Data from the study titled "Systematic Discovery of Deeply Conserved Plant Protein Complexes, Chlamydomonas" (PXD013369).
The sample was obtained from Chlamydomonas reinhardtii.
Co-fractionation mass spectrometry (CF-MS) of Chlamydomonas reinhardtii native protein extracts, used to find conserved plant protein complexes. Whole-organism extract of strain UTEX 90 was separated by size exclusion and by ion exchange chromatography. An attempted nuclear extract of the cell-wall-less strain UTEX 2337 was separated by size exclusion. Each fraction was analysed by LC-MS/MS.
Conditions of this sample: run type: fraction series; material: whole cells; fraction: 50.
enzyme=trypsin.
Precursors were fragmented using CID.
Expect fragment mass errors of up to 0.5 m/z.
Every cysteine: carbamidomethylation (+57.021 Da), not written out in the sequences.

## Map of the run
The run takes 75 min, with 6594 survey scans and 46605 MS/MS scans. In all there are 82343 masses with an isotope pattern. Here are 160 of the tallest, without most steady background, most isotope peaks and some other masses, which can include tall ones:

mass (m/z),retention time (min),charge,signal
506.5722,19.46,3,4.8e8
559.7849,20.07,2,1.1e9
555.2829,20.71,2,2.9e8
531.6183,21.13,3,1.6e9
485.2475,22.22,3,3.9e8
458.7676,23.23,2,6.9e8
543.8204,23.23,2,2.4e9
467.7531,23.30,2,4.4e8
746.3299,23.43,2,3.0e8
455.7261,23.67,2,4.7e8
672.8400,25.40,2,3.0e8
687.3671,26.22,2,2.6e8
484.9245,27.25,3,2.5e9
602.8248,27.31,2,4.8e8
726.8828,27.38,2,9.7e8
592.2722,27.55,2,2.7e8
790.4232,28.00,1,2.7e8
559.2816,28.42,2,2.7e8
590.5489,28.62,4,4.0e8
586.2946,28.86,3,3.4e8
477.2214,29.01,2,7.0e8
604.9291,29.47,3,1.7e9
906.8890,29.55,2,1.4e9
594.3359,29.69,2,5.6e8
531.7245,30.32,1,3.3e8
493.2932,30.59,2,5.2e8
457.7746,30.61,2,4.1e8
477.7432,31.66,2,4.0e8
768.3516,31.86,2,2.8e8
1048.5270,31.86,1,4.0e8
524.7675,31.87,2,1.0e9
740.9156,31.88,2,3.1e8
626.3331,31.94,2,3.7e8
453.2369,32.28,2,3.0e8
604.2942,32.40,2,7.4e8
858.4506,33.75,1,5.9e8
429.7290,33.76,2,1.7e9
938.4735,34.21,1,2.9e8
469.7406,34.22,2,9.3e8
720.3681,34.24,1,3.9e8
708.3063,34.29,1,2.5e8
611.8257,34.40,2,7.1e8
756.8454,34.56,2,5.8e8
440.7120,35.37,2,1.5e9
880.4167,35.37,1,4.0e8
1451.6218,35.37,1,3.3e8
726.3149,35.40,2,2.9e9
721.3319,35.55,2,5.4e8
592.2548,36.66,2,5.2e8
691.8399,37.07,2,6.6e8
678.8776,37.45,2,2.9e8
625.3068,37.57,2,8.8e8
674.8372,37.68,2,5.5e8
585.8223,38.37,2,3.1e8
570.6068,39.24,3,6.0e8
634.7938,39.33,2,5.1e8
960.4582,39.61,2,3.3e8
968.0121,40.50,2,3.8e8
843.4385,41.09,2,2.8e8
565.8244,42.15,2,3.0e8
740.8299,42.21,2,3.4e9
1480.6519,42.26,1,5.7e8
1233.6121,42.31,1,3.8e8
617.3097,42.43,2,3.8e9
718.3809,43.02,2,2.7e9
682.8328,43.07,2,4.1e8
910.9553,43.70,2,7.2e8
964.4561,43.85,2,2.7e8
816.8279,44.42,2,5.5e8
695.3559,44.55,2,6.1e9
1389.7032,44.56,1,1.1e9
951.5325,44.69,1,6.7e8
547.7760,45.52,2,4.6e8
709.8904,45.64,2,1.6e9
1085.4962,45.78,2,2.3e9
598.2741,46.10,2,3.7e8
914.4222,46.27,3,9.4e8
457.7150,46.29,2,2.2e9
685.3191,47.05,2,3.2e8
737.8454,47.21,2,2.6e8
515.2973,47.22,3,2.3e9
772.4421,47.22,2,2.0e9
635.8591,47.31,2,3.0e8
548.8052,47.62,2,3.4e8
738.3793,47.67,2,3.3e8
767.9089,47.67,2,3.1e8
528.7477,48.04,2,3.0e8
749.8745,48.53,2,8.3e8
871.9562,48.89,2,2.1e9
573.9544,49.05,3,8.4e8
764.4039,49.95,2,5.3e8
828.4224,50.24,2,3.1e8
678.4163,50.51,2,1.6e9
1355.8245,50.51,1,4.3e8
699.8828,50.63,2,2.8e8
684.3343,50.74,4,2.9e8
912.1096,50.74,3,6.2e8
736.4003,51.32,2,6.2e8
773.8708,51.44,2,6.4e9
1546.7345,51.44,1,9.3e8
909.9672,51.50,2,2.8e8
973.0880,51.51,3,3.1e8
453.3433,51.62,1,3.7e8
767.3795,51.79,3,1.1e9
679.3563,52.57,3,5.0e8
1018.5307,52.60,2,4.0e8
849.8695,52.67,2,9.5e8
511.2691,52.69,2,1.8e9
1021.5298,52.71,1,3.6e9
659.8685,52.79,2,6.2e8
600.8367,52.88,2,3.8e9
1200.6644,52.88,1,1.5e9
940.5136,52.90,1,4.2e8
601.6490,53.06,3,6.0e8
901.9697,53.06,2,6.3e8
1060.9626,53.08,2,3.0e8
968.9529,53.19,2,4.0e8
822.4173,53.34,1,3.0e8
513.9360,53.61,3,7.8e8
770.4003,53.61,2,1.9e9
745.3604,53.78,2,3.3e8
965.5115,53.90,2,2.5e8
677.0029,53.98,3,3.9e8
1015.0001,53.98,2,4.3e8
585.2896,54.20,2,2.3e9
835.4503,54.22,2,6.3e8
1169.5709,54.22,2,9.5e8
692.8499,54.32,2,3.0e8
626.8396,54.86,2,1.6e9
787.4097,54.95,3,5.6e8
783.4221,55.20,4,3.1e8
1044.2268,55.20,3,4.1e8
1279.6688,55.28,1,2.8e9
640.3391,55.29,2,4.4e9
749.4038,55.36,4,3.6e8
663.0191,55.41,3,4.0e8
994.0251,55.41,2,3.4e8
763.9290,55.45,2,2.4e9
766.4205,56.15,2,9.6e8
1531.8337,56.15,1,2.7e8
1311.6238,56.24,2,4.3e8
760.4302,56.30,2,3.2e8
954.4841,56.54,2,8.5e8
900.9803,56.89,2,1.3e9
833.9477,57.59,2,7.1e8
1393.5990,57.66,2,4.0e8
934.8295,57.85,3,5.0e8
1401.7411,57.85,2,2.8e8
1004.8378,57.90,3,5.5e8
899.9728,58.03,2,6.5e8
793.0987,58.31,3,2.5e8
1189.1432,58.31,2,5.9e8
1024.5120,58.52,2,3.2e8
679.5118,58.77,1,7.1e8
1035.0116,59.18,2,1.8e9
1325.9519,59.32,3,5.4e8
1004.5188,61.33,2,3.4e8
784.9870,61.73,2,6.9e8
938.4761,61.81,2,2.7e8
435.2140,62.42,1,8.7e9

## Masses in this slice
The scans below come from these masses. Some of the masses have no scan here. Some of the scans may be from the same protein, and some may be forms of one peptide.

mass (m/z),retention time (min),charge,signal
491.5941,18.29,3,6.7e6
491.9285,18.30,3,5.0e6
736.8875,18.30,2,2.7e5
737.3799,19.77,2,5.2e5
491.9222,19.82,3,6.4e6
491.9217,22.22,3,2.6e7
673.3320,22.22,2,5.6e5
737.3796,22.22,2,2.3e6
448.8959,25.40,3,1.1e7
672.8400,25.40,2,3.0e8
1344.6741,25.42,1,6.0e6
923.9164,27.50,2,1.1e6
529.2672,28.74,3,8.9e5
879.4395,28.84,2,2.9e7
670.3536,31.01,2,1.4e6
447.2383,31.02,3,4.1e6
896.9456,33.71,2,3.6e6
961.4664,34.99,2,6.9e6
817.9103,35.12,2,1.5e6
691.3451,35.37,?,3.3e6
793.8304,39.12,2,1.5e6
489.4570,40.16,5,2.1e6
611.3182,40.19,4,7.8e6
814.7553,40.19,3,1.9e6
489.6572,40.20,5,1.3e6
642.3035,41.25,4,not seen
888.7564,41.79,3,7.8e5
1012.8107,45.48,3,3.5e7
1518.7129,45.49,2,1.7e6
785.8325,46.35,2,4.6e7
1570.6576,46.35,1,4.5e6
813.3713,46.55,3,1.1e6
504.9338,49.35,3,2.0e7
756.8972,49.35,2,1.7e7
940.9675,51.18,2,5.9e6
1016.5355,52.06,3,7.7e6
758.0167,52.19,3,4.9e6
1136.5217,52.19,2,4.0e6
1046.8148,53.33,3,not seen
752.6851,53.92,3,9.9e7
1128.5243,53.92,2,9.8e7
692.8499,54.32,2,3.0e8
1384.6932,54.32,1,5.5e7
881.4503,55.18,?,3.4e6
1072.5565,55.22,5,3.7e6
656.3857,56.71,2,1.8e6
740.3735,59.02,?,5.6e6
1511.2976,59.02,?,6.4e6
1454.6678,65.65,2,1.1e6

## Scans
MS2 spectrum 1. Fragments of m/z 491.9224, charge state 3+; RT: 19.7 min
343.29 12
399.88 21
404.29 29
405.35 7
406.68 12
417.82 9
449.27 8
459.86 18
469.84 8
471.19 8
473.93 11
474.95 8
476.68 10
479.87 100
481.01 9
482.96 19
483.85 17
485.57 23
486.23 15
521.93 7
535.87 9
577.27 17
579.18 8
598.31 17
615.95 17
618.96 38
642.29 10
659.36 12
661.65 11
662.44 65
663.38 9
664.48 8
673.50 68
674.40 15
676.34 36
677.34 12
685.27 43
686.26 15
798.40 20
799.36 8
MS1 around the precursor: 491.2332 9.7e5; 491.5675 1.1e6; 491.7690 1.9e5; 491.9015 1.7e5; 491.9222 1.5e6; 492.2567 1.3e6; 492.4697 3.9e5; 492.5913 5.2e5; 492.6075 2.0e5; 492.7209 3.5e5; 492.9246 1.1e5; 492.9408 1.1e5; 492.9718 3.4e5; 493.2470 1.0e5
Explained peaks:
- y3, 404.29
- y5, 598.31
- y6, 685.27
- y6++, 343.29
- y7, 798.40
- y7++, 399.88
- y11++, 615.95
- y12++, 673.50
- b5, 577.27
- b6, 676.34
- b10++, 535.87
- prec-H2O+++, 486.23
- y3 iso1, 405.35
- b6 iso1, 677.34
- y6 iso1, 686.26
- y7 iso1, 799.36
Sequence: KN(deam)GYLVISGHPCK
Estimated confidence: 95%

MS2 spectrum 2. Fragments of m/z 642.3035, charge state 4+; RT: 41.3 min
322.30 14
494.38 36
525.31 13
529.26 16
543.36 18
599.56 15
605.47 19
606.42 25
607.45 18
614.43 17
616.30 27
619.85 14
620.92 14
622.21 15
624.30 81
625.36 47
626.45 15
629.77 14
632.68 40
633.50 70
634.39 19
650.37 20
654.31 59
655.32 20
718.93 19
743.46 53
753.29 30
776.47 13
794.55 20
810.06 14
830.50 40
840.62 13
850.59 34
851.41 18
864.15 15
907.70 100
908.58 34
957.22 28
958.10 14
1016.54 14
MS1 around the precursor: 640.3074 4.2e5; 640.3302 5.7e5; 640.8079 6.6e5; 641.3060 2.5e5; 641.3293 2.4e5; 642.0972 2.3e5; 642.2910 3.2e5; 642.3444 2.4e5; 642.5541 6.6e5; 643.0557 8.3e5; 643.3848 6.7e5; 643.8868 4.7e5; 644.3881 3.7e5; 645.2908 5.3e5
Explained peaks:
- y2, 322.30
- y4, 494.38
- y5, 654.31
- y6, 753.29
- y14++, 810.06
- b16++, 850.59
- b17++, 907.70
- b17+++, 605.47
- b18++, 957.22
- y5 iso1, 655.32
Sequence: KQGGAVYMLNGNHESLNVCGDFR
Estimated confidence: 90%

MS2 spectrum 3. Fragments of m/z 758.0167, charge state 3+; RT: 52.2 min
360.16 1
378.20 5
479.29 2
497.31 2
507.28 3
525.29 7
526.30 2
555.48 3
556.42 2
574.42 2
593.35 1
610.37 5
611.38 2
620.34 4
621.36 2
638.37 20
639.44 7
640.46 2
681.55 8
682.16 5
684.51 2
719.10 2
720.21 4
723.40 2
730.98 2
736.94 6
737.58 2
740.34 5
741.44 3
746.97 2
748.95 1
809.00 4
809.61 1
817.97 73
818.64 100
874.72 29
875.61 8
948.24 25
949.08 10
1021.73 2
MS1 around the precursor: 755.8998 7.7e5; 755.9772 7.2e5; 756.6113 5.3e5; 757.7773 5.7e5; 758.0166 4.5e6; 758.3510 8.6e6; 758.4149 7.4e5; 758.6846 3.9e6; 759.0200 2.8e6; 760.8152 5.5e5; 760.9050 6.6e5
Explained peaks:
- y13++, 719.10
- y15++, 817.97
- y16++, 874.72
- y17++, 948.24
- y18++, 1021.73
- b3, 378.20
- b4, 525.29
- b5, 638.37
- b10++, 555.48
- y5-NH3, 574.42
- y15-H2O++, 809.00
- b4-H2O, 507.28
- y18+++ or y12-H2O++, 681.55
- b4 iso1, 526.30
- b5 iso1, 639.44
Sequence: DDM(ox)FLPTGTDESDKLAEIMK
Estimated confidence: 90%

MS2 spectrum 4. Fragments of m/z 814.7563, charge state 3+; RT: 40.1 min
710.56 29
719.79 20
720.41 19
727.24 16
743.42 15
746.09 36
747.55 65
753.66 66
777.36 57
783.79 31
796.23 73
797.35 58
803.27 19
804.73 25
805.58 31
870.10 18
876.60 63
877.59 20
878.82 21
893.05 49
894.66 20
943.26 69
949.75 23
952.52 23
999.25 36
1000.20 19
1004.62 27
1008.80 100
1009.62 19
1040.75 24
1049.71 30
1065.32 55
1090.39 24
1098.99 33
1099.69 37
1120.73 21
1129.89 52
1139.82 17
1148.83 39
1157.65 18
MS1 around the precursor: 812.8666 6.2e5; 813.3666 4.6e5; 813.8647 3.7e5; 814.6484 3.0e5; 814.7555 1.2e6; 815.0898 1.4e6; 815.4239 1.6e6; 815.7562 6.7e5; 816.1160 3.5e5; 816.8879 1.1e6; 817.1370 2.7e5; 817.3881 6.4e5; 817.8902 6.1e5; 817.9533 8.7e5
Explained peaks:
- y7, 747.55
- y8, 876.60
- y9, 1004.62
- y13++, 746.09
- y16++, 943.26
- y17++, 1008.80
- y18++, 1065.32
- y19++, 1129.89
- y19+++, 753.66
- y20+++, 777.36
- b8, 952.52
- b12++, 719.79
- b13++, 783.79
- b16++, 949.75
- b17++, 999.25
- b18++, 1049.71
- b19++, 1098.99
- b20++, 1148.83
- b18-H2O++, 1040.75
- b20-H2O++, 1139.82
- y19-H2O++ or b9-H2O, 1120.73
- y8 iso1, 877.59
Sequence: LAEIMKEHWANDKEMAVTVVK
Estimated confidence: 99%

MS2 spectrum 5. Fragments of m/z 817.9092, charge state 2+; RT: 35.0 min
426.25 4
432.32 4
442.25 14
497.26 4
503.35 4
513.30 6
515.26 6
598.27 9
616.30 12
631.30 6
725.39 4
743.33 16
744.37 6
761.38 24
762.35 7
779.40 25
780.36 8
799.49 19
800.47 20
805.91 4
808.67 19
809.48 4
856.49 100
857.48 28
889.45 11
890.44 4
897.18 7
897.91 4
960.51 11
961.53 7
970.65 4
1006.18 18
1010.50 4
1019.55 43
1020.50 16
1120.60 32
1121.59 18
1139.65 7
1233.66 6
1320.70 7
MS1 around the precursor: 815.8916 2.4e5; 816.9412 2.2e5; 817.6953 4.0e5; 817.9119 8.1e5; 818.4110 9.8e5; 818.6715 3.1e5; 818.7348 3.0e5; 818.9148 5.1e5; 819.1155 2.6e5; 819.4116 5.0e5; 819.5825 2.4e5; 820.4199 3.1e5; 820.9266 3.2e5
Explained peaks:
- y4, 432.32
- y5, 503.35
- y6, 631.30
- y8, 856.49
- y9, 1019.55
- y10, 1120.60
- y11, 1233.66
- y12, 1320.70
- b6, 515.26
- b7, 616.30
- b8, 779.40
- b6-H2O, 497.26
- b7-H2O, 598.27
- b8-H2O, 761.38
- prec-H2O++, 808.67
- b8 iso1, 780.36
- y8 iso1, 857.48
- y9 iso1, 1020.50
- y10 iso1, 1121.59
Sequence: DAGASLTYPQQAGTVR
Estimated confidence: 99%

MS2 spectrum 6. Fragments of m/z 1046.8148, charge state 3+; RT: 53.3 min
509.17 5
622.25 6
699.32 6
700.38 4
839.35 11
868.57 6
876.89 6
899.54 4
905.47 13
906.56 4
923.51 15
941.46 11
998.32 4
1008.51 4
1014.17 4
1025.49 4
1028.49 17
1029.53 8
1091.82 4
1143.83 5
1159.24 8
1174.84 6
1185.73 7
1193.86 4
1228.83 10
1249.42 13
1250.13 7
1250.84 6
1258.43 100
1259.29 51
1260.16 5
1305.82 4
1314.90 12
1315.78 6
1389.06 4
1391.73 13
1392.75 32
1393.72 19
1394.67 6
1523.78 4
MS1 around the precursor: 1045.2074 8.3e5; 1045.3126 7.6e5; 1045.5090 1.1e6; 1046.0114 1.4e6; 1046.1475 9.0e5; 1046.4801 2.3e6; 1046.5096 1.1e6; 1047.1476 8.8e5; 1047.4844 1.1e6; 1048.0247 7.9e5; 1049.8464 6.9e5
Explained peaks:
- y7, 899.54
- y20++, 1159.24
- y22++, 1258.43
- y22+++, 839.35
- y23++, 1314.90
- y23+++, 876.89
- b4, 509.17
- b5, 622.25
- y15-H2O++, 905.47
- y23-H2O++, 1305.82
- y22-H2O++ or y22-NH3++, 1249.42
Sequence: DDMFLPTGTDESDKLAEIMKEHWANDK as its M+2 isotope
Estimated confidence: 60%

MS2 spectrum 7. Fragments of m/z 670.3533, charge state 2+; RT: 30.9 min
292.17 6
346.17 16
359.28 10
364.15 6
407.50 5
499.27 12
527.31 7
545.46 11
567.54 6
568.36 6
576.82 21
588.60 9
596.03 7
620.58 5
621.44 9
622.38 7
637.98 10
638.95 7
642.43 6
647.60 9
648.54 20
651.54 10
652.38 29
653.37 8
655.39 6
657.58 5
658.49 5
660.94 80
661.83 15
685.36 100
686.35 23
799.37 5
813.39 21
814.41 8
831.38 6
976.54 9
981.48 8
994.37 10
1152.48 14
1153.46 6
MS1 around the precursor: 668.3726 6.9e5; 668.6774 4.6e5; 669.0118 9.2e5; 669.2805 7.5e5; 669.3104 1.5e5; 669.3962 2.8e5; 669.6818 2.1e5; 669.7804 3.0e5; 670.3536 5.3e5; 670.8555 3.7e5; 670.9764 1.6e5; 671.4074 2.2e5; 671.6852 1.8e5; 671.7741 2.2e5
Explained peaks:
- y3, 359.28
- y7, 685.36
- y8, 813.39
- y8++, 407.50
- y9, 976.54
- y10++, 545.46
- b3, 364.15
- b4, 527.31
- b5, 655.39
- b9, 981.48
- b3-H2O, 346.17
- a4, 499.27
- prec-H2O++, 660.94
- y7 iso1, 686.35
- y8 iso1, 814.41
Sequence: YSLYKPGGDLAR
Estimated confidence: 99%

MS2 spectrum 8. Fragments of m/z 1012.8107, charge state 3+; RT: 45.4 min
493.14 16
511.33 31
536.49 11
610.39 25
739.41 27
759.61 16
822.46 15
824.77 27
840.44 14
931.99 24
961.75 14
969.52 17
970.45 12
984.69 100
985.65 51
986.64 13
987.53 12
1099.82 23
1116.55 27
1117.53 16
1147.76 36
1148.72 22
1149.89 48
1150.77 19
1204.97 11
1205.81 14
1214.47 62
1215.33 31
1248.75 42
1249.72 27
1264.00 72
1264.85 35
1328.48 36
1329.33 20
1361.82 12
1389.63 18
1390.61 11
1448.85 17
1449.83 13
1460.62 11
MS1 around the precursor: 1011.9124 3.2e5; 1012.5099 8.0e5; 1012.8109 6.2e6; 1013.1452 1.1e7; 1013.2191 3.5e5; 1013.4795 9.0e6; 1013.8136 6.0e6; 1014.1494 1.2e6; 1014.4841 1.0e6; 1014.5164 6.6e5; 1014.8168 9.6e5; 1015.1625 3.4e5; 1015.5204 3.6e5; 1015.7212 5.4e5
Explained peaks:
- y7, 759.61
- y9, 984.69
- y10, 1147.76
- y11, 1248.75
- y12, 1361.82
- y13, 1448.85
- y16++, 824.77
- y22++, 1149.89
- y23++, 1214.47
- y24++, 1264.00
- y25++, 1328.48
- b4, 511.33
- b5, 610.39
- b6, 739.41
- b7, 840.44
- b9, 1116.55
- b12, 1389.63
- b13, 1460.62
- b7-H2O, 822.46
- b8-H2O, 969.52
- y9++ or b4-H2O, 493.14
- b8-H2O iso1, 970.45
- y9 iso1, 985.65
- b9 iso1, 1117.53
- y10 iso1, 1148.72
- y11 iso1, 1249.72
- b12 iso1, 1390.61
- y13 iso1, 1449.83
Sequence: (ac)-SDHEVETFESADAGASLTYPQQAGTVRK
Estimated confidence: 99%

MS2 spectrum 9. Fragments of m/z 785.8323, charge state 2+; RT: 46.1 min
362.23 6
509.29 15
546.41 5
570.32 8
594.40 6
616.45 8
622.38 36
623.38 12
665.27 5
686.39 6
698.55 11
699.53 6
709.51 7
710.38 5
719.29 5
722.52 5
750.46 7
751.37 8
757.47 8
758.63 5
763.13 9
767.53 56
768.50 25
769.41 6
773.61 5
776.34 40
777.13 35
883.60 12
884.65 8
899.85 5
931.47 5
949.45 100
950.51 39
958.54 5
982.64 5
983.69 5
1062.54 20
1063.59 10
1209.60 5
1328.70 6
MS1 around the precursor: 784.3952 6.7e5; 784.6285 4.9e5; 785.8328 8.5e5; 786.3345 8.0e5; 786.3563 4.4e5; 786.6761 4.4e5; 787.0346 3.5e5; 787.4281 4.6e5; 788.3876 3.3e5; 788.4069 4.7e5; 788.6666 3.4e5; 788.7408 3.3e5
Explained peaks:
- y7, 751.37
- y9, 949.45
- y10, 1062.54
- y11, 1209.60
- b3, 362.23
- b4, 509.29
- b5, 622.38
- b6, 719.29
- y9-H2O, 931.47
- a5, 594.40
- prec-H2O++, 776.34
- b5 iso1, 623.38
- y9 iso1, 950.51
- y10 iso1, 1063.59
Sequence: DDMFLPTGTDESDK
Estimated confidence: 90%

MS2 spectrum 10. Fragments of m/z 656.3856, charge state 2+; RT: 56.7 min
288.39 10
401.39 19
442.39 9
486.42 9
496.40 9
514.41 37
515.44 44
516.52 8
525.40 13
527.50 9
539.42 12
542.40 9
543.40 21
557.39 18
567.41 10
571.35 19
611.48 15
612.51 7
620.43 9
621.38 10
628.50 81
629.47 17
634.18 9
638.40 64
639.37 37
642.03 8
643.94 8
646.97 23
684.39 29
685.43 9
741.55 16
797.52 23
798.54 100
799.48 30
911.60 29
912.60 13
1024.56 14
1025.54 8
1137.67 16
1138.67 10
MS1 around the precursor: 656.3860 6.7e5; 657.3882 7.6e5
Explained peaks:
- y2, 288.39
- y3, 401.39
- y4, 515.44
- y5, 628.50
- y6, 741.55
- y7, 798.54
- b5, 514.41
- b6, 571.35
- b7, 684.39
- b8, 797.52
- b10, 1024.56
- b11, 1137.67
- y5-NH3, 611.48
- b5-H2O, 496.40
- a5, 486.42
- b9 or y8, 911.60
- y4 iso1, 516.52
- y5-NH3 iso1, 612.51
- y5 iso1, 629.47
- b7 iso1, 685.43
- y7 iso1, 799.48
- b10 iso1, 1025.54
- b11 iso1, 1138.67
Sequence: GDVEIGIINLLR
Estimated confidence: 99%

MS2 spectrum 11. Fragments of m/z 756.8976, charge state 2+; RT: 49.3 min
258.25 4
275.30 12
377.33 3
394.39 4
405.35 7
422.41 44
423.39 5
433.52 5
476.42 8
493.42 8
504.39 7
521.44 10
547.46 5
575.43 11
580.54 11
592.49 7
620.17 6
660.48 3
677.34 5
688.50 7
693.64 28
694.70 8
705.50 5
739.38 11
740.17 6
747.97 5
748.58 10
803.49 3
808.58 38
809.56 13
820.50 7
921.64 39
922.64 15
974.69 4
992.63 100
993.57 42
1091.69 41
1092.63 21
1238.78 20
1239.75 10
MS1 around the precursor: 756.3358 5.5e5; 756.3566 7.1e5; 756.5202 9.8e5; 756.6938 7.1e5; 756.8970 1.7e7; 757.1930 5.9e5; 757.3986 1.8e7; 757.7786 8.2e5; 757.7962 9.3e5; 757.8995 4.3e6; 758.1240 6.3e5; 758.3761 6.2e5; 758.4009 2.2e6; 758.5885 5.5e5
Explained peaks:
- y4, 433.52
- y5, 580.54
- y6, 693.64
- y7, 808.58
- y8, 921.64
- y9, 992.63
- y10, 1091.69
- y11++, 620.17
- b3, 422.41
- b4, 521.44
- b5, 592.49
- b6, 705.50
- b7, 820.50
- y9-H2O, 974.69
- b3-NH3, 405.35
- b4-NH3, 504.39
- b5-NH3, 575.43
- b6-NH3, 688.50
- b7-NH3, 803.49
- a3, 394.39
- a4, 493.42
- y2 or b2, 275.30
- b11 or y11, 1238.78
- prec-H2O++, 747.97
- b3 iso1, 423.39
- y6 iso1, 694.70
- y7 iso1, 809.56
- y8 iso1, 922.64
- y9 iso1, 993.57
- y10 iso1, 1092.63
Sequence: CNFVAIDIFTGKK
Estimated confidence: 99%

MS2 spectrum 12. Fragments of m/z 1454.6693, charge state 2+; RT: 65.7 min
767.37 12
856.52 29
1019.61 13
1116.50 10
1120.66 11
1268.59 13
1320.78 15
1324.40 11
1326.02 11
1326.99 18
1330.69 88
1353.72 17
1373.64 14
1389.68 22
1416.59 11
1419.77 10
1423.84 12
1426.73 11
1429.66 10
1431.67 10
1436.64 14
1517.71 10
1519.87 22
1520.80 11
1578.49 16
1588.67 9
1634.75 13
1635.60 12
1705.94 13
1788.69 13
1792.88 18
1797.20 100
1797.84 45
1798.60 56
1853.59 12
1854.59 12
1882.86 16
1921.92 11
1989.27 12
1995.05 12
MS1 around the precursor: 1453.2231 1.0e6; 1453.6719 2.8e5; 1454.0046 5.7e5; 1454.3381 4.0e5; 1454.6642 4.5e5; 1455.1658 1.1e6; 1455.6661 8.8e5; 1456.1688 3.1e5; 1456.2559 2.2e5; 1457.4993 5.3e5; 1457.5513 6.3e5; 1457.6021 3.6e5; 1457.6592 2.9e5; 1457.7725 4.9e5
Compared with scan 8, the neutral mass is about 128.09 Da lighter. Recurring here: that scan's b9 and b12. Shifted by that mass: that scan's y9 to 856.52 (y8 here), y10 to 1019.61 (y9 here), y11 to 1120.66 (y10 here), y13 to 1320.78 (y12 here).
Explained peaks:
- y8, 856.52
- y9, 1019.61
- y10, 1120.66
- y12, 1320.78
- y15, 1519.87
- y16, 1634.75
- y17, 1705.94
- y18, 1792.88
- y19, 1921.92
- b9, 1116.50
- b12, 1389.68
- b14, 1517.71
- b15, 1588.67
- b17, 1788.69
- y15 iso1, 1520.80
- y16 iso1, 1635.60
Sequence: (ac)-SDHEVETFESADAGASLTYPQQAGTVR
Estimated confidence: 90%

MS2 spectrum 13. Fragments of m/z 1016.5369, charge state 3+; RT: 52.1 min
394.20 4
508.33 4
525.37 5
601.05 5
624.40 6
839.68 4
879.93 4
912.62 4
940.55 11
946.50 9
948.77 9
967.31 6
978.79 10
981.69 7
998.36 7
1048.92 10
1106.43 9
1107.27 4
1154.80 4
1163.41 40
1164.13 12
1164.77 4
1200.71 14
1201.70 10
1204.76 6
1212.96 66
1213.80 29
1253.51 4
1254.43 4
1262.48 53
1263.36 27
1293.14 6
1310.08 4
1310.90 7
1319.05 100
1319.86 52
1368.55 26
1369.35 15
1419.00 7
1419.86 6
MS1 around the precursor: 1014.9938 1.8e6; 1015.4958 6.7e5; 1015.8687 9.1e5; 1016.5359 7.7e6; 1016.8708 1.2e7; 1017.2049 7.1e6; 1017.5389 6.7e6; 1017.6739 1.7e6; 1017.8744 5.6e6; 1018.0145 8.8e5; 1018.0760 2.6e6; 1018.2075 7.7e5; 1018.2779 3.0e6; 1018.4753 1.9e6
Explained peaks:
- y10, 1200.71
- y10++, 601.05
- y15++, 839.68
- y17++, 948.77
- y18++, 998.36
- y19++, 1048.92
- y20++, 1106.43
- y21++, 1163.41
- y22++, 1212.96
- y23++, 1262.48
- y24++, 1319.05
- y25++, 1368.55
- y25+++, 912.62
- y26++, 1419.00
- y26+++, 946.50
- y27+++, 978.79
- b5, 525.37
- b6, 624.40
- b4-H2O, 394.20
- y10 iso1, 1201.70
Sequence: NPTVLVVNDTVFAHGGLLPTHVEYGIER
Estimated confidence: 90%

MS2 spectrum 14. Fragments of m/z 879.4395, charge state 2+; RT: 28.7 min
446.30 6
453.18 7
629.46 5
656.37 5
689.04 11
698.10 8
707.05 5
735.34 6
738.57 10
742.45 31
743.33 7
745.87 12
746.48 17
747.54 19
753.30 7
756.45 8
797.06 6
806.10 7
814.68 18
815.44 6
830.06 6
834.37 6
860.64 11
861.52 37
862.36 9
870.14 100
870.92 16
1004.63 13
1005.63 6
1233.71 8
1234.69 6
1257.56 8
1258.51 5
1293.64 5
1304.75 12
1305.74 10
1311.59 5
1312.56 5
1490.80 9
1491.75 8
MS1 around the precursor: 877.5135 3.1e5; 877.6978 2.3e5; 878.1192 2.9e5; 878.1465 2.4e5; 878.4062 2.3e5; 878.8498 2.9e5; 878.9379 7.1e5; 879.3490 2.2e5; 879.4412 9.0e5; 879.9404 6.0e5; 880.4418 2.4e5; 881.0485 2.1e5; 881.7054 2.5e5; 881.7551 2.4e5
Explained peaks:
- y4, 446.30
- y7, 747.54
- y9, 1004.63
- y11, 1233.71
- y12, 1304.75
- y13, 1490.80
- y13++, 745.87
- y14++, 814.68
- b3, 453.18
- b6, 753.30
- b11, 1311.59
- b11++, 656.37
- b13++, 756.45
- b6-H2O, 735.34
- b11-H2O, 1293.64
- prec-H2O++, 870.14
- y9 iso1, 1005.63
- y11 iso1, 1234.69
- y12 iso1, 1305.74
- b11 iso1, 1312.56
- y13 iso1, 1491.75
Sequence: EHWANDKEMAVTVVK as its M+1 isotope
Estimated confidence: 99%

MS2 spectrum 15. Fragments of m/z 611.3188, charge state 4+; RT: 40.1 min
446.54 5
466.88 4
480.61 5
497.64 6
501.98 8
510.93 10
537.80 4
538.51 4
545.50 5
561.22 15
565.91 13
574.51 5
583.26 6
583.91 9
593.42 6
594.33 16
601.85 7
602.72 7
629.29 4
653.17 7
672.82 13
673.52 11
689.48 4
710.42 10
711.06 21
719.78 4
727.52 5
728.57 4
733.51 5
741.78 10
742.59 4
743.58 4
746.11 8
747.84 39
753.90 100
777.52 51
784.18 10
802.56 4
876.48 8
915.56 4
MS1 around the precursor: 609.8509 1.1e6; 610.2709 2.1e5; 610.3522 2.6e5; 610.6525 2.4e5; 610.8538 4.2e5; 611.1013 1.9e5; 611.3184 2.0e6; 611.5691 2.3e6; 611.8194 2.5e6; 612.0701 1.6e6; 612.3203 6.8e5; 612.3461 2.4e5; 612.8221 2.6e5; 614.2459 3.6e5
Same neutral mass as scan 4, in a different charge state and at about the same time. Shared peaks include scan 4's b13++, y8, y13++ and y20+++.
Explained peaks:
- y5, 545.50
- y8, 876.48
- y13++, 746.11
- y17+++, 672.82
- y18+++, 710.42
- y20+++, 777.52
- b13++, 784.18
- b12-H2O++, 711.06
Sequence: LAEIMKEHWANDKEMAVTVVK
Estimated confidence: 99%

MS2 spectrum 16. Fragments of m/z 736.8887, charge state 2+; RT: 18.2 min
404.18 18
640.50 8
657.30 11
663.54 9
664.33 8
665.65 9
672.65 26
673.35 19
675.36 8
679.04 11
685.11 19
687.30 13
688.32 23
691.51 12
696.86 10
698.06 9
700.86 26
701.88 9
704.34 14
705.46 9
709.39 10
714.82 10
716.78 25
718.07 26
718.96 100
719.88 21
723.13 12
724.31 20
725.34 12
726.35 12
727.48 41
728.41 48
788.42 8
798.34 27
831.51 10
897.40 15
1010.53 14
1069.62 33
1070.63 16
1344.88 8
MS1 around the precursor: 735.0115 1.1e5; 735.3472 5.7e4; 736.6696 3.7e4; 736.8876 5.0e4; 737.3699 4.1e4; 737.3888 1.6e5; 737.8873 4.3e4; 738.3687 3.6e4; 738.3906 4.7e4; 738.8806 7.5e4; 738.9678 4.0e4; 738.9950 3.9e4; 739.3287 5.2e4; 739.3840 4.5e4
Explained peaks:
- y3, 404.18
- y7, 798.34
- y8, 897.40
- y9, 1010.53
- b6, 675.36
- b7, 788.42
- b10, 1069.62
- b6-H2O, 657.30
- prec-H2O++, 727.48
- b10 iso1, 1070.63
Sequence: KNGYLVISGHPCK
Estimated confidence: 99%

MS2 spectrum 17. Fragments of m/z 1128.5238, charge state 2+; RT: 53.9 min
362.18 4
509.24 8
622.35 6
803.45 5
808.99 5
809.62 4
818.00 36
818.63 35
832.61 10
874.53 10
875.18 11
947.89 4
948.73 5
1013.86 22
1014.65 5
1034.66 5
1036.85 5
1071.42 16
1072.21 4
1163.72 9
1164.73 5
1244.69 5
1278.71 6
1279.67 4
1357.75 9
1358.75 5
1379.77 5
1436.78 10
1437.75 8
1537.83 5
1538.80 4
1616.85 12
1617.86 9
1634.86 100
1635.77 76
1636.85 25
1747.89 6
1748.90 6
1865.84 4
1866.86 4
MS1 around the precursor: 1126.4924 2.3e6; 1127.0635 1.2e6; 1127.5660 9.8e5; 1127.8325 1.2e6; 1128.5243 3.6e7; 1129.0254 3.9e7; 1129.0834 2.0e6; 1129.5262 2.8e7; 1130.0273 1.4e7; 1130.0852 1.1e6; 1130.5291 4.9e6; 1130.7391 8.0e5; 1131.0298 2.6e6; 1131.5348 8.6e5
Compared with scan 3, this peptide measures about 16.00 Da lighter. The peaks in common include that scan's y15++ and y16++. Moved by the same mass, divided by the ion's charge: that scan's b3 to 362.18, b4 to 509.24, b5 to 622.35, y18++ to 1013.86.
Explained peaks:
- y7, 832.61
- y9, 1034.66
- y10, 1163.72
- y11, 1278.71
- y12, 1379.77
- y13, 1436.78
- y14, 1537.83
- y15, 1634.86
- y15++, 818.00
- y16, 1747.89
- y16++, 874.53
- y18++, 1013.86
- y19++, 1071.42
- b3, 362.18
- b4, 509.24
- b5, 622.35
- b17, 1865.84
- y15-H2O, 1616.85
- y15-H2O++, 808.99
- b7-NH3, 803.45
- y10 iso1, 1164.73
- y11 iso1, 1279.67
- y13 iso1, 1437.75
- y14 iso1, 1538.80
- y15 iso1, 1635.77
- y16 iso1, 1748.90
- b17 iso1, 1866.86
Sequence: DDMFLPTGTDESDKLAEIMK
Estimated confidence: 99%

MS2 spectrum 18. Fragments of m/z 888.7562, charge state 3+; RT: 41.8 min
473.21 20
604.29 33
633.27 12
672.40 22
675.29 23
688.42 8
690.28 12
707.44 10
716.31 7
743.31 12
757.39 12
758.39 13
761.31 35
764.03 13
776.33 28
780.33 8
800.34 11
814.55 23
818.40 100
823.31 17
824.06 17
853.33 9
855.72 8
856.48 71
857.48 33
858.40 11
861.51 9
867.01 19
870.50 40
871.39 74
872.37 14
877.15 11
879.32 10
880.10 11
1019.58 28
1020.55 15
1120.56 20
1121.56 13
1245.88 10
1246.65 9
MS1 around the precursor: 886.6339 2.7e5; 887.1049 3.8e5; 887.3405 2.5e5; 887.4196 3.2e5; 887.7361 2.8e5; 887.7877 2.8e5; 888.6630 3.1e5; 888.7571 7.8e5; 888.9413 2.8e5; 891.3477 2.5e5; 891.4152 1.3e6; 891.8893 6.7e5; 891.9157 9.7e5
Relative to scan 5, this peptide measures about 1029.44 Da heavier. Shared peaks include that scan's y8, y9 and y10.
Explained peaks:
- y8, 856.48
- y9, 1019.58
- y10, 1120.56
- y16++, 818.40
- y17++, 853.33
- b6, 743.31
- b16++, 823.31
- b24++, 1245.88
- b14-H2O++, 707.44
- b15-H2O++, 764.03
- b16-H2O++, 814.55
- y8 iso1, 857.48
- y9 iso1, 1020.55
- y10 iso1, 1121.56
Sequence: HEVETFESADAGASLTYPQQAGTVR
Estimated confidence: 90%

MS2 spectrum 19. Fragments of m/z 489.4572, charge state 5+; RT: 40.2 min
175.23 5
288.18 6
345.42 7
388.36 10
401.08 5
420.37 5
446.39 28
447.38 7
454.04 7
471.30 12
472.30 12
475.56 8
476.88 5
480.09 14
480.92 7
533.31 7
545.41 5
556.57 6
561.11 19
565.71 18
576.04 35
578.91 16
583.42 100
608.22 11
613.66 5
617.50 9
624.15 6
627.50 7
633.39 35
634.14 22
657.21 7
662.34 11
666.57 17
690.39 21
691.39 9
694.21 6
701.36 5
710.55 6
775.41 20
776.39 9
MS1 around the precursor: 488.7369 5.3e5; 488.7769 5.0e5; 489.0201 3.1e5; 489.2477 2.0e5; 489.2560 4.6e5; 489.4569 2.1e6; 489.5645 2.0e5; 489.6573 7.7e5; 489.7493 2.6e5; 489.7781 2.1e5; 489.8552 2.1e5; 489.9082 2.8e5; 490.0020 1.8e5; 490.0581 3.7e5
Explained peaks:
- y3, 345.42
- y4, 446.39
- y5, 545.41
- y11++, 617.50
- b8++, 476.88
- b11++, 662.34
- b16+++, 633.39
- b17+++, 666.57
- y4 iso1, 447.38
Sequence: LAEIMKEHWANDKEMAVTVVK as its M+1 isotope
Estimated confidence: 90%

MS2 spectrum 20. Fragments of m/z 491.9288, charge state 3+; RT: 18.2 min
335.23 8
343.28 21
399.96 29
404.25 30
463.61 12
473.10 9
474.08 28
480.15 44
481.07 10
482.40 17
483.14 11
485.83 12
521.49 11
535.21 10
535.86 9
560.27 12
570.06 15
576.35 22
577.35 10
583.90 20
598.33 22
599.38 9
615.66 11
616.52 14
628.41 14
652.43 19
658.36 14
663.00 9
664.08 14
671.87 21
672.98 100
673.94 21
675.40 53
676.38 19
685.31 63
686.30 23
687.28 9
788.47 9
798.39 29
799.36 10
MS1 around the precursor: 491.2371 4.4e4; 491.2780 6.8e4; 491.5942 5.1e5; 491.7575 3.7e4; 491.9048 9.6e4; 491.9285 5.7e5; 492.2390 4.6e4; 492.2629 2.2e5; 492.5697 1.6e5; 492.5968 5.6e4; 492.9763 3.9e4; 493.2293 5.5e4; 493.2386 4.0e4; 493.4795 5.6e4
Explained peaks:
- y3, 404.25
- y5, 598.33
- y6, 685.31
- y6++, 343.28
- y7, 798.39
- y7++, 399.96
- y12++, 672.98
- b5, 576.35
- b6, 675.40
- b7, 788.47
- b11++, 583.90
- b12++ or y12-H2O++, 664.08
- prec-H2O+++, 485.83
- b5 iso1, 577.35
- y5 iso1, 599.38
- b6 iso1, 676.38
- y6 iso1, 686.30
- y7 iso1, 799.36
Sequence: KNGYLVISGHPCK as its M+1 isotope
Estimated confidence: 99%

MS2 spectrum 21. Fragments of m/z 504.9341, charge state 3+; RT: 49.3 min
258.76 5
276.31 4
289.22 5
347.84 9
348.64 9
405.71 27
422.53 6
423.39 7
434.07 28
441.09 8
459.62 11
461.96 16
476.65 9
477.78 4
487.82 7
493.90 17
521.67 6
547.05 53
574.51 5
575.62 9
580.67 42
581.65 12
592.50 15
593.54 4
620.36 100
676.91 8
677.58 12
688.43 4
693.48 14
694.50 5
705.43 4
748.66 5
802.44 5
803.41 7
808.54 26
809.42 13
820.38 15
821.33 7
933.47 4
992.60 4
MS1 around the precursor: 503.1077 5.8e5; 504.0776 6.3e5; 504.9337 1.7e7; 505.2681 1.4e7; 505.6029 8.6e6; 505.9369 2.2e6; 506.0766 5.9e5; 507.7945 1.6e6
The same neutral mass as scan 11, in a different charge state and at about the same time. Shared peaks include scan 11's b6, b7, y6, y7 and y9.
Explained peaks:
- y6, 693.48
- y7, 808.54
- y9, 992.60
- y12++, 676.91
- b6, 705.43
- b7, 820.38
- b8, 933.47
- y9-H2O++, 487.82
- b6-NH3, 688.43
- b7-H2O, 802.44
- b7-NH3, 803.41
- y6 iso1, 694.50
- y7 iso1, 809.42
- b7 iso1, 821.33
Sequence: CNFVAIDIFTGKK
Estimated confidence: 99%

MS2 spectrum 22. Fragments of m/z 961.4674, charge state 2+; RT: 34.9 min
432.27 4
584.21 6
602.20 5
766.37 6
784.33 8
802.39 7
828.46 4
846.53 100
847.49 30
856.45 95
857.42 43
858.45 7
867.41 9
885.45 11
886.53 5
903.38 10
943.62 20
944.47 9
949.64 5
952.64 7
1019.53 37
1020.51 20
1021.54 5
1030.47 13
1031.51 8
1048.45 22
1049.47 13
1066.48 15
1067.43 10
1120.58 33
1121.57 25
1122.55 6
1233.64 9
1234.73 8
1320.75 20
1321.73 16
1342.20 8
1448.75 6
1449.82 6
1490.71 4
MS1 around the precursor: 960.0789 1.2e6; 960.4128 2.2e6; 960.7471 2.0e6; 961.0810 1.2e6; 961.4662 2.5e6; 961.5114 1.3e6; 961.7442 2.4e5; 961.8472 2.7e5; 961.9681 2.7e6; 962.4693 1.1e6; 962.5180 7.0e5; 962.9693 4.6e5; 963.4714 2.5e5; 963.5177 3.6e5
Compared with scan 5, the neutral mass is about 287.12 Da heavier. Recurring here: that scan's y4, y8, y9, y10, y11 and y12. Shifted by that mass: scan 5's b6 to 802.39 (b9 here), b7 to 903.38 (b10 here), b8 to 1066.48 (b11 here).
Explained peaks:
- y4, 432.27
- y8, 856.45
- y9, 1019.53
- y10, 1120.58
- y11, 1233.64
- y12, 1320.75
- y14, 1448.75
- b7, 602.20
- b9, 802.39
- b10, 903.38
- b11, 1066.48
- b15, 1490.71
- b7-H2O, 584.21
- b9-H2O, 784.33
- b10-H2O, 885.45
- b11-H2O, 1048.45
- prec-H2O++, 952.64
- y8 iso1, 857.42
- b10-H2O iso1, 886.53
- y9 iso1, 1020.51
- b11-H2O iso1, 1049.47
- b11 iso1, 1067.43
- y10 iso1, 1121.57
- y11 iso1, 1234.73
- y12 iso1, 1321.73
- y14 iso1, 1449.82
Sequence: ESADAGASLTYPQQAGTVR
Estimated confidence: 90%

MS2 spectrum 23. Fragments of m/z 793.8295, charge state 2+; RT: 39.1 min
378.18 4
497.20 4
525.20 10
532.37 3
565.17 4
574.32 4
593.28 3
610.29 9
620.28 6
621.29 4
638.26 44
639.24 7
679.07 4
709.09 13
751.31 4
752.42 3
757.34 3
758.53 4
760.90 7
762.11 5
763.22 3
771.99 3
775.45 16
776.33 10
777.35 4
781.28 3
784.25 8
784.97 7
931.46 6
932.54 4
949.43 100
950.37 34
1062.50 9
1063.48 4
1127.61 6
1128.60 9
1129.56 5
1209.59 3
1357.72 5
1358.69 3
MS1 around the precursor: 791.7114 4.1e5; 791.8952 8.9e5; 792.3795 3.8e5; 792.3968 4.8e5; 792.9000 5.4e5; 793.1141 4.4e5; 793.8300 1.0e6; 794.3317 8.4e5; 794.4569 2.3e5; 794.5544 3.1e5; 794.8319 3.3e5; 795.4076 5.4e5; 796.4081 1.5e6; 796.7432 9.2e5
Relative to scan 9, the neutral mass is about 15.99 Da heavier. The peaks in common include scan 9's y7, y9, y10 and y11. Moved by the same mass: scan 9's b3 to 378.18, b4 to 525.20, b5 to 638.26.
Explained peaks:
- y5, 593.28
- y7, 751.31
- y9, 949.43
- y10, 1062.50
- y11, 1209.59
- b3, 378.18
- b4, 525.20
- b5, 638.26
- y9-H2O, 931.46
- b5-H2O, 620.28
- a4, 497.20
- a5, 610.29
- prec-H2O++, 784.97
- b5 iso1, 639.24
- y9-H2O iso1, 932.54
- y9 iso1, 950.37
- y10 iso1, 1063.48
Sequence: DDM(ox)FLPTGTDESDK
Estimated confidence: 90%

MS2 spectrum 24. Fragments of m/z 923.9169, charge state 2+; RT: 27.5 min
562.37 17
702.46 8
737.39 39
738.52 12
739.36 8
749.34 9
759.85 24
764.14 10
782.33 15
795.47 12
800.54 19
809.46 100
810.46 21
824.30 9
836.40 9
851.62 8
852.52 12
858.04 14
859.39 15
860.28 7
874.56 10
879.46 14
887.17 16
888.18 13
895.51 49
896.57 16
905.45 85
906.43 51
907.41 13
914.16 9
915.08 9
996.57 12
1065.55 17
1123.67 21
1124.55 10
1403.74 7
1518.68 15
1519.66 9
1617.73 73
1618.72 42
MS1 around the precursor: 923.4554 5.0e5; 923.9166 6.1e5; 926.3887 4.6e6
Explained peaks:
- y10, 1065.55
- b6, 782.33
- b7, 879.46
- b12, 1403.74
- b12++, 702.46
- b13, 1518.68
- b13++, 759.85
- b14, 1617.73
- b14++, 809.46
- b15++, 858.04
- b13 iso1, 1519.66
- b14 iso1, 1618.72
Sequence: KYEEMTPSSHNVDVPN
Estimated confidence: 90%

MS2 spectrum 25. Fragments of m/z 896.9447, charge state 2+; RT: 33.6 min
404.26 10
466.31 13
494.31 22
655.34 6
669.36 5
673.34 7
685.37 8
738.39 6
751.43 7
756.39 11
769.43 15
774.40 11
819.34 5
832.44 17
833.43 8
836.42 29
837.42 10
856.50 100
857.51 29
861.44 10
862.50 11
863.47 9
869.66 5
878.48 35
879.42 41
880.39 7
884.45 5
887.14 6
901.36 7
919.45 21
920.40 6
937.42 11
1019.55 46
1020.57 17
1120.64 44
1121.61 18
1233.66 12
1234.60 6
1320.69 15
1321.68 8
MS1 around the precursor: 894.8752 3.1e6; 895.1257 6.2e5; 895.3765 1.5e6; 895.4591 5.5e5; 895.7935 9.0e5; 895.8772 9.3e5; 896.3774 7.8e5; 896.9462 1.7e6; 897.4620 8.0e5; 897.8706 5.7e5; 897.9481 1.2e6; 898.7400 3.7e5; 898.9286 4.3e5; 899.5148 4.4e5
Compared with scan 22, this peptide measures about 129.05 Da lighter. The peaks in common include scan 22's y8, y9, y10, y11 and y12. Shifted by that mass: scan 22's b9 to 673.34 (b8 here), b10 to 774.40 (b9 here), b11 to 937.42 (b10 here).
Explained peaks:
- y8, 856.50
- y9, 1019.55
- y10, 1120.64
- y11, 1233.66
- y12, 1320.69
- b8, 673.34
- b9, 774.40
- b10, 937.42
- y15-H2O++, 751.43
- b8-H2O, 655.34
- b9-H2O, 756.39
- b10-H2O, 919.45
- y8 iso1, 857.51
- b10-H2O iso1, 920.40
- y9 iso1, 1020.57
- y10 iso1, 1121.61
- y11 iso1, 1234.60
- y12 iso1, 1321.68
Sequence: SADAGASLTYPQQAGTVR
Estimated confidence: 90%

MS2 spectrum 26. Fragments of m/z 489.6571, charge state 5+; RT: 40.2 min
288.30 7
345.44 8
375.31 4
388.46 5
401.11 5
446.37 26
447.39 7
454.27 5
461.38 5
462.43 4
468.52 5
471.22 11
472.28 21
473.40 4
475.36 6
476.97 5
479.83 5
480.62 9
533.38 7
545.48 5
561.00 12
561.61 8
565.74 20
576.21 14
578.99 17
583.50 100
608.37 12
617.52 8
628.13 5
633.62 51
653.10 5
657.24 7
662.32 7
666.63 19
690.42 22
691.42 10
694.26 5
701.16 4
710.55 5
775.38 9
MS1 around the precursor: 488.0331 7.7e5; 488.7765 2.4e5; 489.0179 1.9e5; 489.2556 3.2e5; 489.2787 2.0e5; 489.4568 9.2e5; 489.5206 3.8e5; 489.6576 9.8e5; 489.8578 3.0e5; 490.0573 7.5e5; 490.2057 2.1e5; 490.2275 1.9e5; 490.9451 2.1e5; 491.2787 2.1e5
Explained peaks:
- y3, 345.44
- y4, 446.37
- y5, 545.48
- y11++, 617.52
- b11++, 662.32
- b12+++, 480.62
- b16+++, 633.62
- y11-H2O++, 608.37
- b13-NH3++ or b13-H2O++, 775.38
- y4 iso1, 447.39
Sequence: LAEIMKEHWANDKEMAVTVVK as its M+2 isotope
Estimated confidence: 99%

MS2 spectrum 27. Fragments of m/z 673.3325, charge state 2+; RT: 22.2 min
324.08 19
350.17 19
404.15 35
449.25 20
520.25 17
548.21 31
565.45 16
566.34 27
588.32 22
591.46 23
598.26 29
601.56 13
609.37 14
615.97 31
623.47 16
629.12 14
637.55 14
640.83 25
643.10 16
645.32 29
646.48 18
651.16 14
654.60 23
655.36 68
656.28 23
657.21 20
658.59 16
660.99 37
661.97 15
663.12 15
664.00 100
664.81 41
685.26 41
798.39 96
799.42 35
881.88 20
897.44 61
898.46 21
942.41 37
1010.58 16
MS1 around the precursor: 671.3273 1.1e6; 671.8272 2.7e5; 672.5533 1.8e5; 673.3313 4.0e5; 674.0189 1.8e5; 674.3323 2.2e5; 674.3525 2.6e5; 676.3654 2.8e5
Compared with scan 1, the neutral mass is about 128.09 Da lighter. Shared peaks include scan 1's y3, y5, y6, y7 and y11++. Shifted by that mass: scan 1's b6 to 548.21 (b5 here).
Explained peaks:
- y3, 404.15
- y5, 598.26
- y6, 685.26
- y7, 798.39
- y8, 897.44
- y9, 1010.58
- y11++, 615.97
- b5, 548.21
- b9, 942.41
- a5, 520.25
- b4 or y8++, 449.25
- prec-H2O++, 664.00
- y7 iso1, 799.42
- y8 iso1, 898.46
Sequence: N(deam)GYLVISGHPCK
Estimated confidence: 98%

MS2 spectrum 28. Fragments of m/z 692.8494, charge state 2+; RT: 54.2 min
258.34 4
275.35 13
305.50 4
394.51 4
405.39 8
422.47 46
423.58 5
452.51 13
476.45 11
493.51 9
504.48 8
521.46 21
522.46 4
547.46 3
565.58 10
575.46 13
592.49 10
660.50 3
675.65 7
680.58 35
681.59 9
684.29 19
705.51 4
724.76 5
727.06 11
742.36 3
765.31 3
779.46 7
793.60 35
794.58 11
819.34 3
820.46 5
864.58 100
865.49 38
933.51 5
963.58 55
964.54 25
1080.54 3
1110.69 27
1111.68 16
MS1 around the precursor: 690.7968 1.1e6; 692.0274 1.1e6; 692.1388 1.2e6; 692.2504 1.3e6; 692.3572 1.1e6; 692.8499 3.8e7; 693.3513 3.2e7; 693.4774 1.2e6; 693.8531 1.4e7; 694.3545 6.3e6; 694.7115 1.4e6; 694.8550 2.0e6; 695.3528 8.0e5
Compared with scan 21, the neutral mass is about 128.10 Da lighter. Shared peaks include scan 21's b6, b7 and b8. Shifted by that mass: that scan's y6 to 565.58 (y5 here), y7 to 680.58 (y6 here), y9 to 864.58 (y8 here).
Explained peaks:
- y3, 305.50
- y4, 452.51
- y5, 565.58
- y6, 680.58
- y7, 793.60
- y8, 864.58
- y9, 963.58
- y10, 1110.69
- b2, 275.35
- b3, 422.47
- b4, 521.46
- b5, 592.49
- b6, 705.51
- b7, 820.46
- b8, 933.51
- b9, 1080.54
- b2-NH3, 258.34
- b3-NH3, 405.39
- b4-NH3, 504.48
- b5-NH3, 575.46
- a3, 394.51
- a4, 493.51
- prec-H2O++, 684.29
- b3 iso1, 423.58
- b4 iso1, 522.46
- y6 iso1, 681.59
- y7 iso1, 794.58
- y8 iso1, 865.49
- y9 iso1, 964.54
- y10 iso1, 1111.68
Sequence: CNFVAIDIFTGK
Estimated confidence: 99%

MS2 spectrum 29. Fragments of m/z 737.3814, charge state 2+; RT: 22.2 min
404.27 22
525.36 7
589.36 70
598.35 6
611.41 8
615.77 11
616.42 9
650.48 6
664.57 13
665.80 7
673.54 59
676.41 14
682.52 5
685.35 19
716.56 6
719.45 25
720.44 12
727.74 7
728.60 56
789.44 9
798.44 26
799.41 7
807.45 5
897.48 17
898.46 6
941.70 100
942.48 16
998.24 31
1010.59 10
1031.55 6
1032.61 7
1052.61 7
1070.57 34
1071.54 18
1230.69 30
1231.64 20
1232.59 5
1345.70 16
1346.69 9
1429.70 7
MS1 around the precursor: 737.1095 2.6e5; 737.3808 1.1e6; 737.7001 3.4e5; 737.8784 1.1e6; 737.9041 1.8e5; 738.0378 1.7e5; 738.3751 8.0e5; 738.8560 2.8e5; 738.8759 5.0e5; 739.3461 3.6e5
Same neutral mass as scan 1, in a different charge state, but 2 min later. The peaks in common include scan 1's b6, y3, y5, y6, y7, y11++ and y12++.
Explained peaks:
- y3, 404.27
- y5, 598.35
- y6, 685.35
- y7, 798.44
- y8, 897.48
- y9, 1010.59
- y11, 1230.69
- y11++, 615.77
- y12, 1345.70
- y12++, 673.54
- b6, 676.41
- b7, 789.44
- b10, 1070.57
- b10-H2O, 1052.61
- b12++ or y12-H2O++, 664.57
- prec-H2O++, 728.60
- y7 iso1, 799.41
- y8 iso1, 898.46
- b10 iso1, 1071.54
- y11 iso1, 1231.64
- y12 iso1, 1346.69
Sequence: KN(deam)GYLVISGHPCK
Estimated confidence: 95%

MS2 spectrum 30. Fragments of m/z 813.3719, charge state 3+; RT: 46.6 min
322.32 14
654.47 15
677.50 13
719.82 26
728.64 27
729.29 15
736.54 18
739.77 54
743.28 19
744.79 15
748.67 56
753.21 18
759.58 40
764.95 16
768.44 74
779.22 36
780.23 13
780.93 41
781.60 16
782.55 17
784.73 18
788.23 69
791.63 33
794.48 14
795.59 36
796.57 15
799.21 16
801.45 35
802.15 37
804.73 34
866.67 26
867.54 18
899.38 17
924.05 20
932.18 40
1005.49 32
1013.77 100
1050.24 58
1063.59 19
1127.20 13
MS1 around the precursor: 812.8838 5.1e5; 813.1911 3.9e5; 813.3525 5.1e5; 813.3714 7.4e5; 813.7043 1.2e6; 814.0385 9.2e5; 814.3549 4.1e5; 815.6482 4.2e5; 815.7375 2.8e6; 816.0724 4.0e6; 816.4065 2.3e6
Explained peaks:
- y2, 322.32
- y5, 654.47
- y15++, 866.67
- y16++, 932.18
- y17++, 1013.77
- y20++, 1127.20
- b13-H2O++, 677.50
- y6 or y13++, 753.21
Sequence: QGGAVYMLNGNHESLNVCGDFR
Estimated confidence: 90%

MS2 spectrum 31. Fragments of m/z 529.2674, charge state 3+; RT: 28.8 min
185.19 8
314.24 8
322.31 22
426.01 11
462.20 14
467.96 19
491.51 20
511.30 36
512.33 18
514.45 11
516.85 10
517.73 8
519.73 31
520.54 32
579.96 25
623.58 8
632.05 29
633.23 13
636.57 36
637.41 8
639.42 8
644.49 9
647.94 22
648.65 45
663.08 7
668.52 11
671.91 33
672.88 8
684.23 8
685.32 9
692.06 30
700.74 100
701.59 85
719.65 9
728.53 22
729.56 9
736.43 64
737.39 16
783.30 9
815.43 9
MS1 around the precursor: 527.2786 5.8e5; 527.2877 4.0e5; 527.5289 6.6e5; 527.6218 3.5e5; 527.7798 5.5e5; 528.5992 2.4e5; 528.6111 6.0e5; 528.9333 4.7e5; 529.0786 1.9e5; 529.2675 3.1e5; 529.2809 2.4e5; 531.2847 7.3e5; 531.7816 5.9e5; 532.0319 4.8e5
Explained peaks:
- y8++, 514.45
- y9++, 579.96
- y10++, 636.57
- y11++, 700.74
- y12++, 736.43
- y12+++, 491.51
- b2, 185.19
- b3, 314.24
- b7, 815.43
- b12++, 719.65
- b8-H2O++ or y11+++, 467.96
Sequence: LAEIMKEHWANDK as its M+1 isotope
Estimated confidence: 99%

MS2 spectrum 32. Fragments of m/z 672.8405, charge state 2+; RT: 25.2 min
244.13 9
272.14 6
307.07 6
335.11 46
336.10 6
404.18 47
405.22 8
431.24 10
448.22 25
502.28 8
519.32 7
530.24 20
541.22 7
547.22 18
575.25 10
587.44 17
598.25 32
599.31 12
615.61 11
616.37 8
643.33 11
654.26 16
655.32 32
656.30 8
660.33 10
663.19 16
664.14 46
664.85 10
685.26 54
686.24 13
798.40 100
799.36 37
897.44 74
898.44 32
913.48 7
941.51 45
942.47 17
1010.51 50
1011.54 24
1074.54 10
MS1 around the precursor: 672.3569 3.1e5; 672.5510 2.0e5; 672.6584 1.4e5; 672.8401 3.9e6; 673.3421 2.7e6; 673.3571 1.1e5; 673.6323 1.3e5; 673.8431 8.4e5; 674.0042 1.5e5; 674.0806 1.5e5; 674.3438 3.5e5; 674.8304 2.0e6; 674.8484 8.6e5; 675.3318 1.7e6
Compared with scan 27, the neutral mass is about 0.98 Da lighter. The peaks in common include that scan's y3, y5, y6, y7, y8 and y9.
Explained peaks:
- y3, 404.18
- y4, 541.22
- y5, 598.25
- y6, 685.26
- y7, 798.40
- y8, 897.44
- y9, 1010.51
- y10++, 587.44
- b3, 335.11
- b4, 448.22
- b5, 547.22
- b6, 660.33
- b9, 941.51
- b4-NH3, 431.24
- b5-NH3, 530.24
- b6-NH3, 643.33
- a5, 519.32
- a9, 913.48
- prec-H2O++, 664.14
- y3 iso1, 405.22
- y5 iso1, 599.31
- y6 iso1, 686.24
- y7 iso1, 799.36
- y8 iso1, 898.44
- b9 iso1, 942.47
- y9 iso1, 1011.54
Sequence: NGYLVISGHPCK
Estimated confidence: 99%

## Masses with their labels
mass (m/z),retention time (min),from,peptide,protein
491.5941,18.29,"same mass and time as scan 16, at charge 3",KNGYLVISGHPCK,Eukaryotic translation initiation factor 5A (A8I297)
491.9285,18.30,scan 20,KNGYLVISGHPCK as its M+1 isotope,Eukaryotic translation initiation factor 5A (A8I297)
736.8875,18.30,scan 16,KNGYLVISGHPCK,Eukaryotic translation initiation factor 5A (A8I297)
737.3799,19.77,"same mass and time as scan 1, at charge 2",KN(deam)GYLVISGHPCK,Eukaryotic translation initiation factor 5A (A8I297)
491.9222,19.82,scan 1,KN(deam)GYLVISGHPCK,Eukaryotic translation initiation factor 5A (A8I297)
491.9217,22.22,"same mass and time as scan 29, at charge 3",KN(deam)GYLVISGHPCK,Eukaryotic translation initiation factor 5A (A8I297)
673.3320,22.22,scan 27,N(deam)GYLVISGHPCK,Eukaryotic translation initiation factor 5A (A8I297)
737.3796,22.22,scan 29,KN(deam)GYLVISGHPCK,Eukaryotic translation initiation factor 5A (A8I297)
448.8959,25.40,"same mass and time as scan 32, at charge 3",NGYLVISGHPCK,Eukaryotic translation initiation factor 5A (A8I297)
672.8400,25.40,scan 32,NGYLVISGHPCK,Eukaryotic translation initiation factor 5A (A8I297)
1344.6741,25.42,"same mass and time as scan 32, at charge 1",NGYLVISGHPCK,Eukaryotic translation initiation factor 5A (A8I297)
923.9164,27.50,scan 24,KYEEMTPSSHNVDVPN,Eukaryotic translation initiation factor 5A (A8I297)
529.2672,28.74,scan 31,LAEIMKEHWANDK as its M+1 isotope,Eukaryotic translation initiation factor 5A (A8I297)
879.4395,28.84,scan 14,EHWANDKEMAVTVVK as its M+1 isotope,Eukaryotic translation initiation factor 5A (A8I297)
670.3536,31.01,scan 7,YSLYKPGGDLAR,Calcineurin-like phosphoesterase domain-containing protein (A8IRJ2)
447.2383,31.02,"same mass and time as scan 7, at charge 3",YSLYKPGGDLAR,Calcineurin-like phosphoesterase domain-containing protein (A8IRJ2)
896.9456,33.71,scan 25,SADAGASLTYPQQAGTVR,Eukaryotic translation initiation factor 5A (A8I297)
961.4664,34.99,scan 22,ESADAGASLTYPQQAGTVR,Eukaryotic translation initiation factor 5A (A8I297)
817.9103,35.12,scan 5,DAGASLTYPQQAGTVR,Eukaryotic translation initiation factor 5A (A8I297)
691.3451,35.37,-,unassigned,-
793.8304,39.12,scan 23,DDM(ox)FLPTGTDESDK,Eukaryotic translation initiation factor 5A (A8I297)
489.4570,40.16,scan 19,LAEIMKEHWANDKEMAVTVVK as its M+1 isotope,Eukaryotic translation initiation factor 5A (A8I297)
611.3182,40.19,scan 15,LAEIMKEHWANDKEMAVTVVK,Eukaryotic translation initiation factor 5A (A8I297)
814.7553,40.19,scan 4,LAEIMKEHWANDKEMAVTVVK,Eukaryotic translation initiation factor 5A (A8I297)
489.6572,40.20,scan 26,LAEIMKEHWANDKEMAVTVVK as its M+2 isotope,Eukaryotic translation initiation factor 5A (A8I297)
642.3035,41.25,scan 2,KQGGAVYMLNGNHESLNVCGDFR,Calcineurin-like phosphoesterase domain-containing protein (A8IRJ2)
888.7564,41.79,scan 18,HEVETFESADAGASLTYPQQAGTVR,Eukaryotic translation initiation factor 5A (A8I297)
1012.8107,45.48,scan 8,(ac)-SDHEVETFESADAGASLTYPQQAGTVRK,Eukaryotic translation initiation factor 5A (A8I297)
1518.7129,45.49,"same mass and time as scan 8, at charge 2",(ac)-SDHEVETFESADAGASLTYPQQAGTVRK,Eukaryotic translation initiation factor 5A (A8I297)
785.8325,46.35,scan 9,DDMFLPTGTDESDK,Eukaryotic translation initiation factor 5A (A8I297)
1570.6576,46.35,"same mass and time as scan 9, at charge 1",DDMFLPTGTDESDK,Eukaryotic translation initiation factor 5A (A8I297)
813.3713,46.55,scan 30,QGGAVYMLNGNHESLNVCGDFR,Calcineurin-like phosphoesterase domain-containing protein (A8IRJ2)
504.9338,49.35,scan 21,CNFVAIDIFTGKK,Eukaryotic translation initiation factor 5A (A8I297)
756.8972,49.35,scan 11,CNFVAIDIFTGKK,Eukaryotic translation initiation factor 5A (A8I297)
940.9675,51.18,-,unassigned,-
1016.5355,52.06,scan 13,NPTVLVVNDTVFAHGGLLPTHVEYGIER,Calcineurin-like phosphoesterase domain-containing protein (A8IRJ2)
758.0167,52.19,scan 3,DDM(ox)FLPTGTDESDKLAEIMK,Eukaryotic translation initiation factor 5A (A8I297)
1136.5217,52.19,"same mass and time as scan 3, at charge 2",DDM(ox)FLPTGTDESDKLAEIMK,Eukaryotic translation initiation factor 5A (A8I297)
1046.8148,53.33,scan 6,DDMFLPTGTDESDKLAEIMKEHWANDK as its M+2 isotope (uncertain),"Eukaryotic translation initiation factor 5A (A8I297), if the peptide is right"
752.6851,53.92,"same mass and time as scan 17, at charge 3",DDMFLPTGTDESDKLAEIMK,Eukaryotic translation initiation factor 5A (A8I297)
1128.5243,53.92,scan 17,DDMFLPTGTDESDKLAEIMK,Eukaryotic translation initiation factor 5A (A8I297)
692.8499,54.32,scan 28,CNFVAIDIFTGK,Eukaryotic translation initiation factor 5A (A8I297)
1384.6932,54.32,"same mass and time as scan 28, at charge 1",CNFVAIDIFTGK,Eukaryotic translation initiation factor 5A (A8I297)
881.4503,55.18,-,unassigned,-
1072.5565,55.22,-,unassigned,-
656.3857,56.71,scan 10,GDVEIGIINLLR,Calcineurin-like phosphoesterase domain-containing protein (A8IRJ2)
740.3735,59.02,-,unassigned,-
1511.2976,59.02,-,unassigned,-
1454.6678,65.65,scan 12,(ac)-SDHEVETFESADAGASLTYPQQAGTVR,Eukaryotic translation initiation factor 5A (A8I297)

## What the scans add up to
- Scans 1, 3, 4, 5, 8, 9, 11, 12, 14, 15, 16, 17, 18, 19, 20, 21, 22, 23, 24, 25, 26, 27, 28, 29, 31 and 32: 16 peptides of Eukaryotic translation initiation factor 5A (CHLRE_02g097400v5, A8I297). These scans cover residues 2-41, 58-85 and 113-147 of its 165 residues. Scan 6 may belong here too.
- Scans 2, 7, 10, 13 and 30: 5 peptides of Calcineurin-like phosphoesterase domain-containing protein (CHLRE_03g185200v5, A8IRJ2). These scans cover residues 154-165, 173-195, 227-238 and 243-270 of its 414 residues.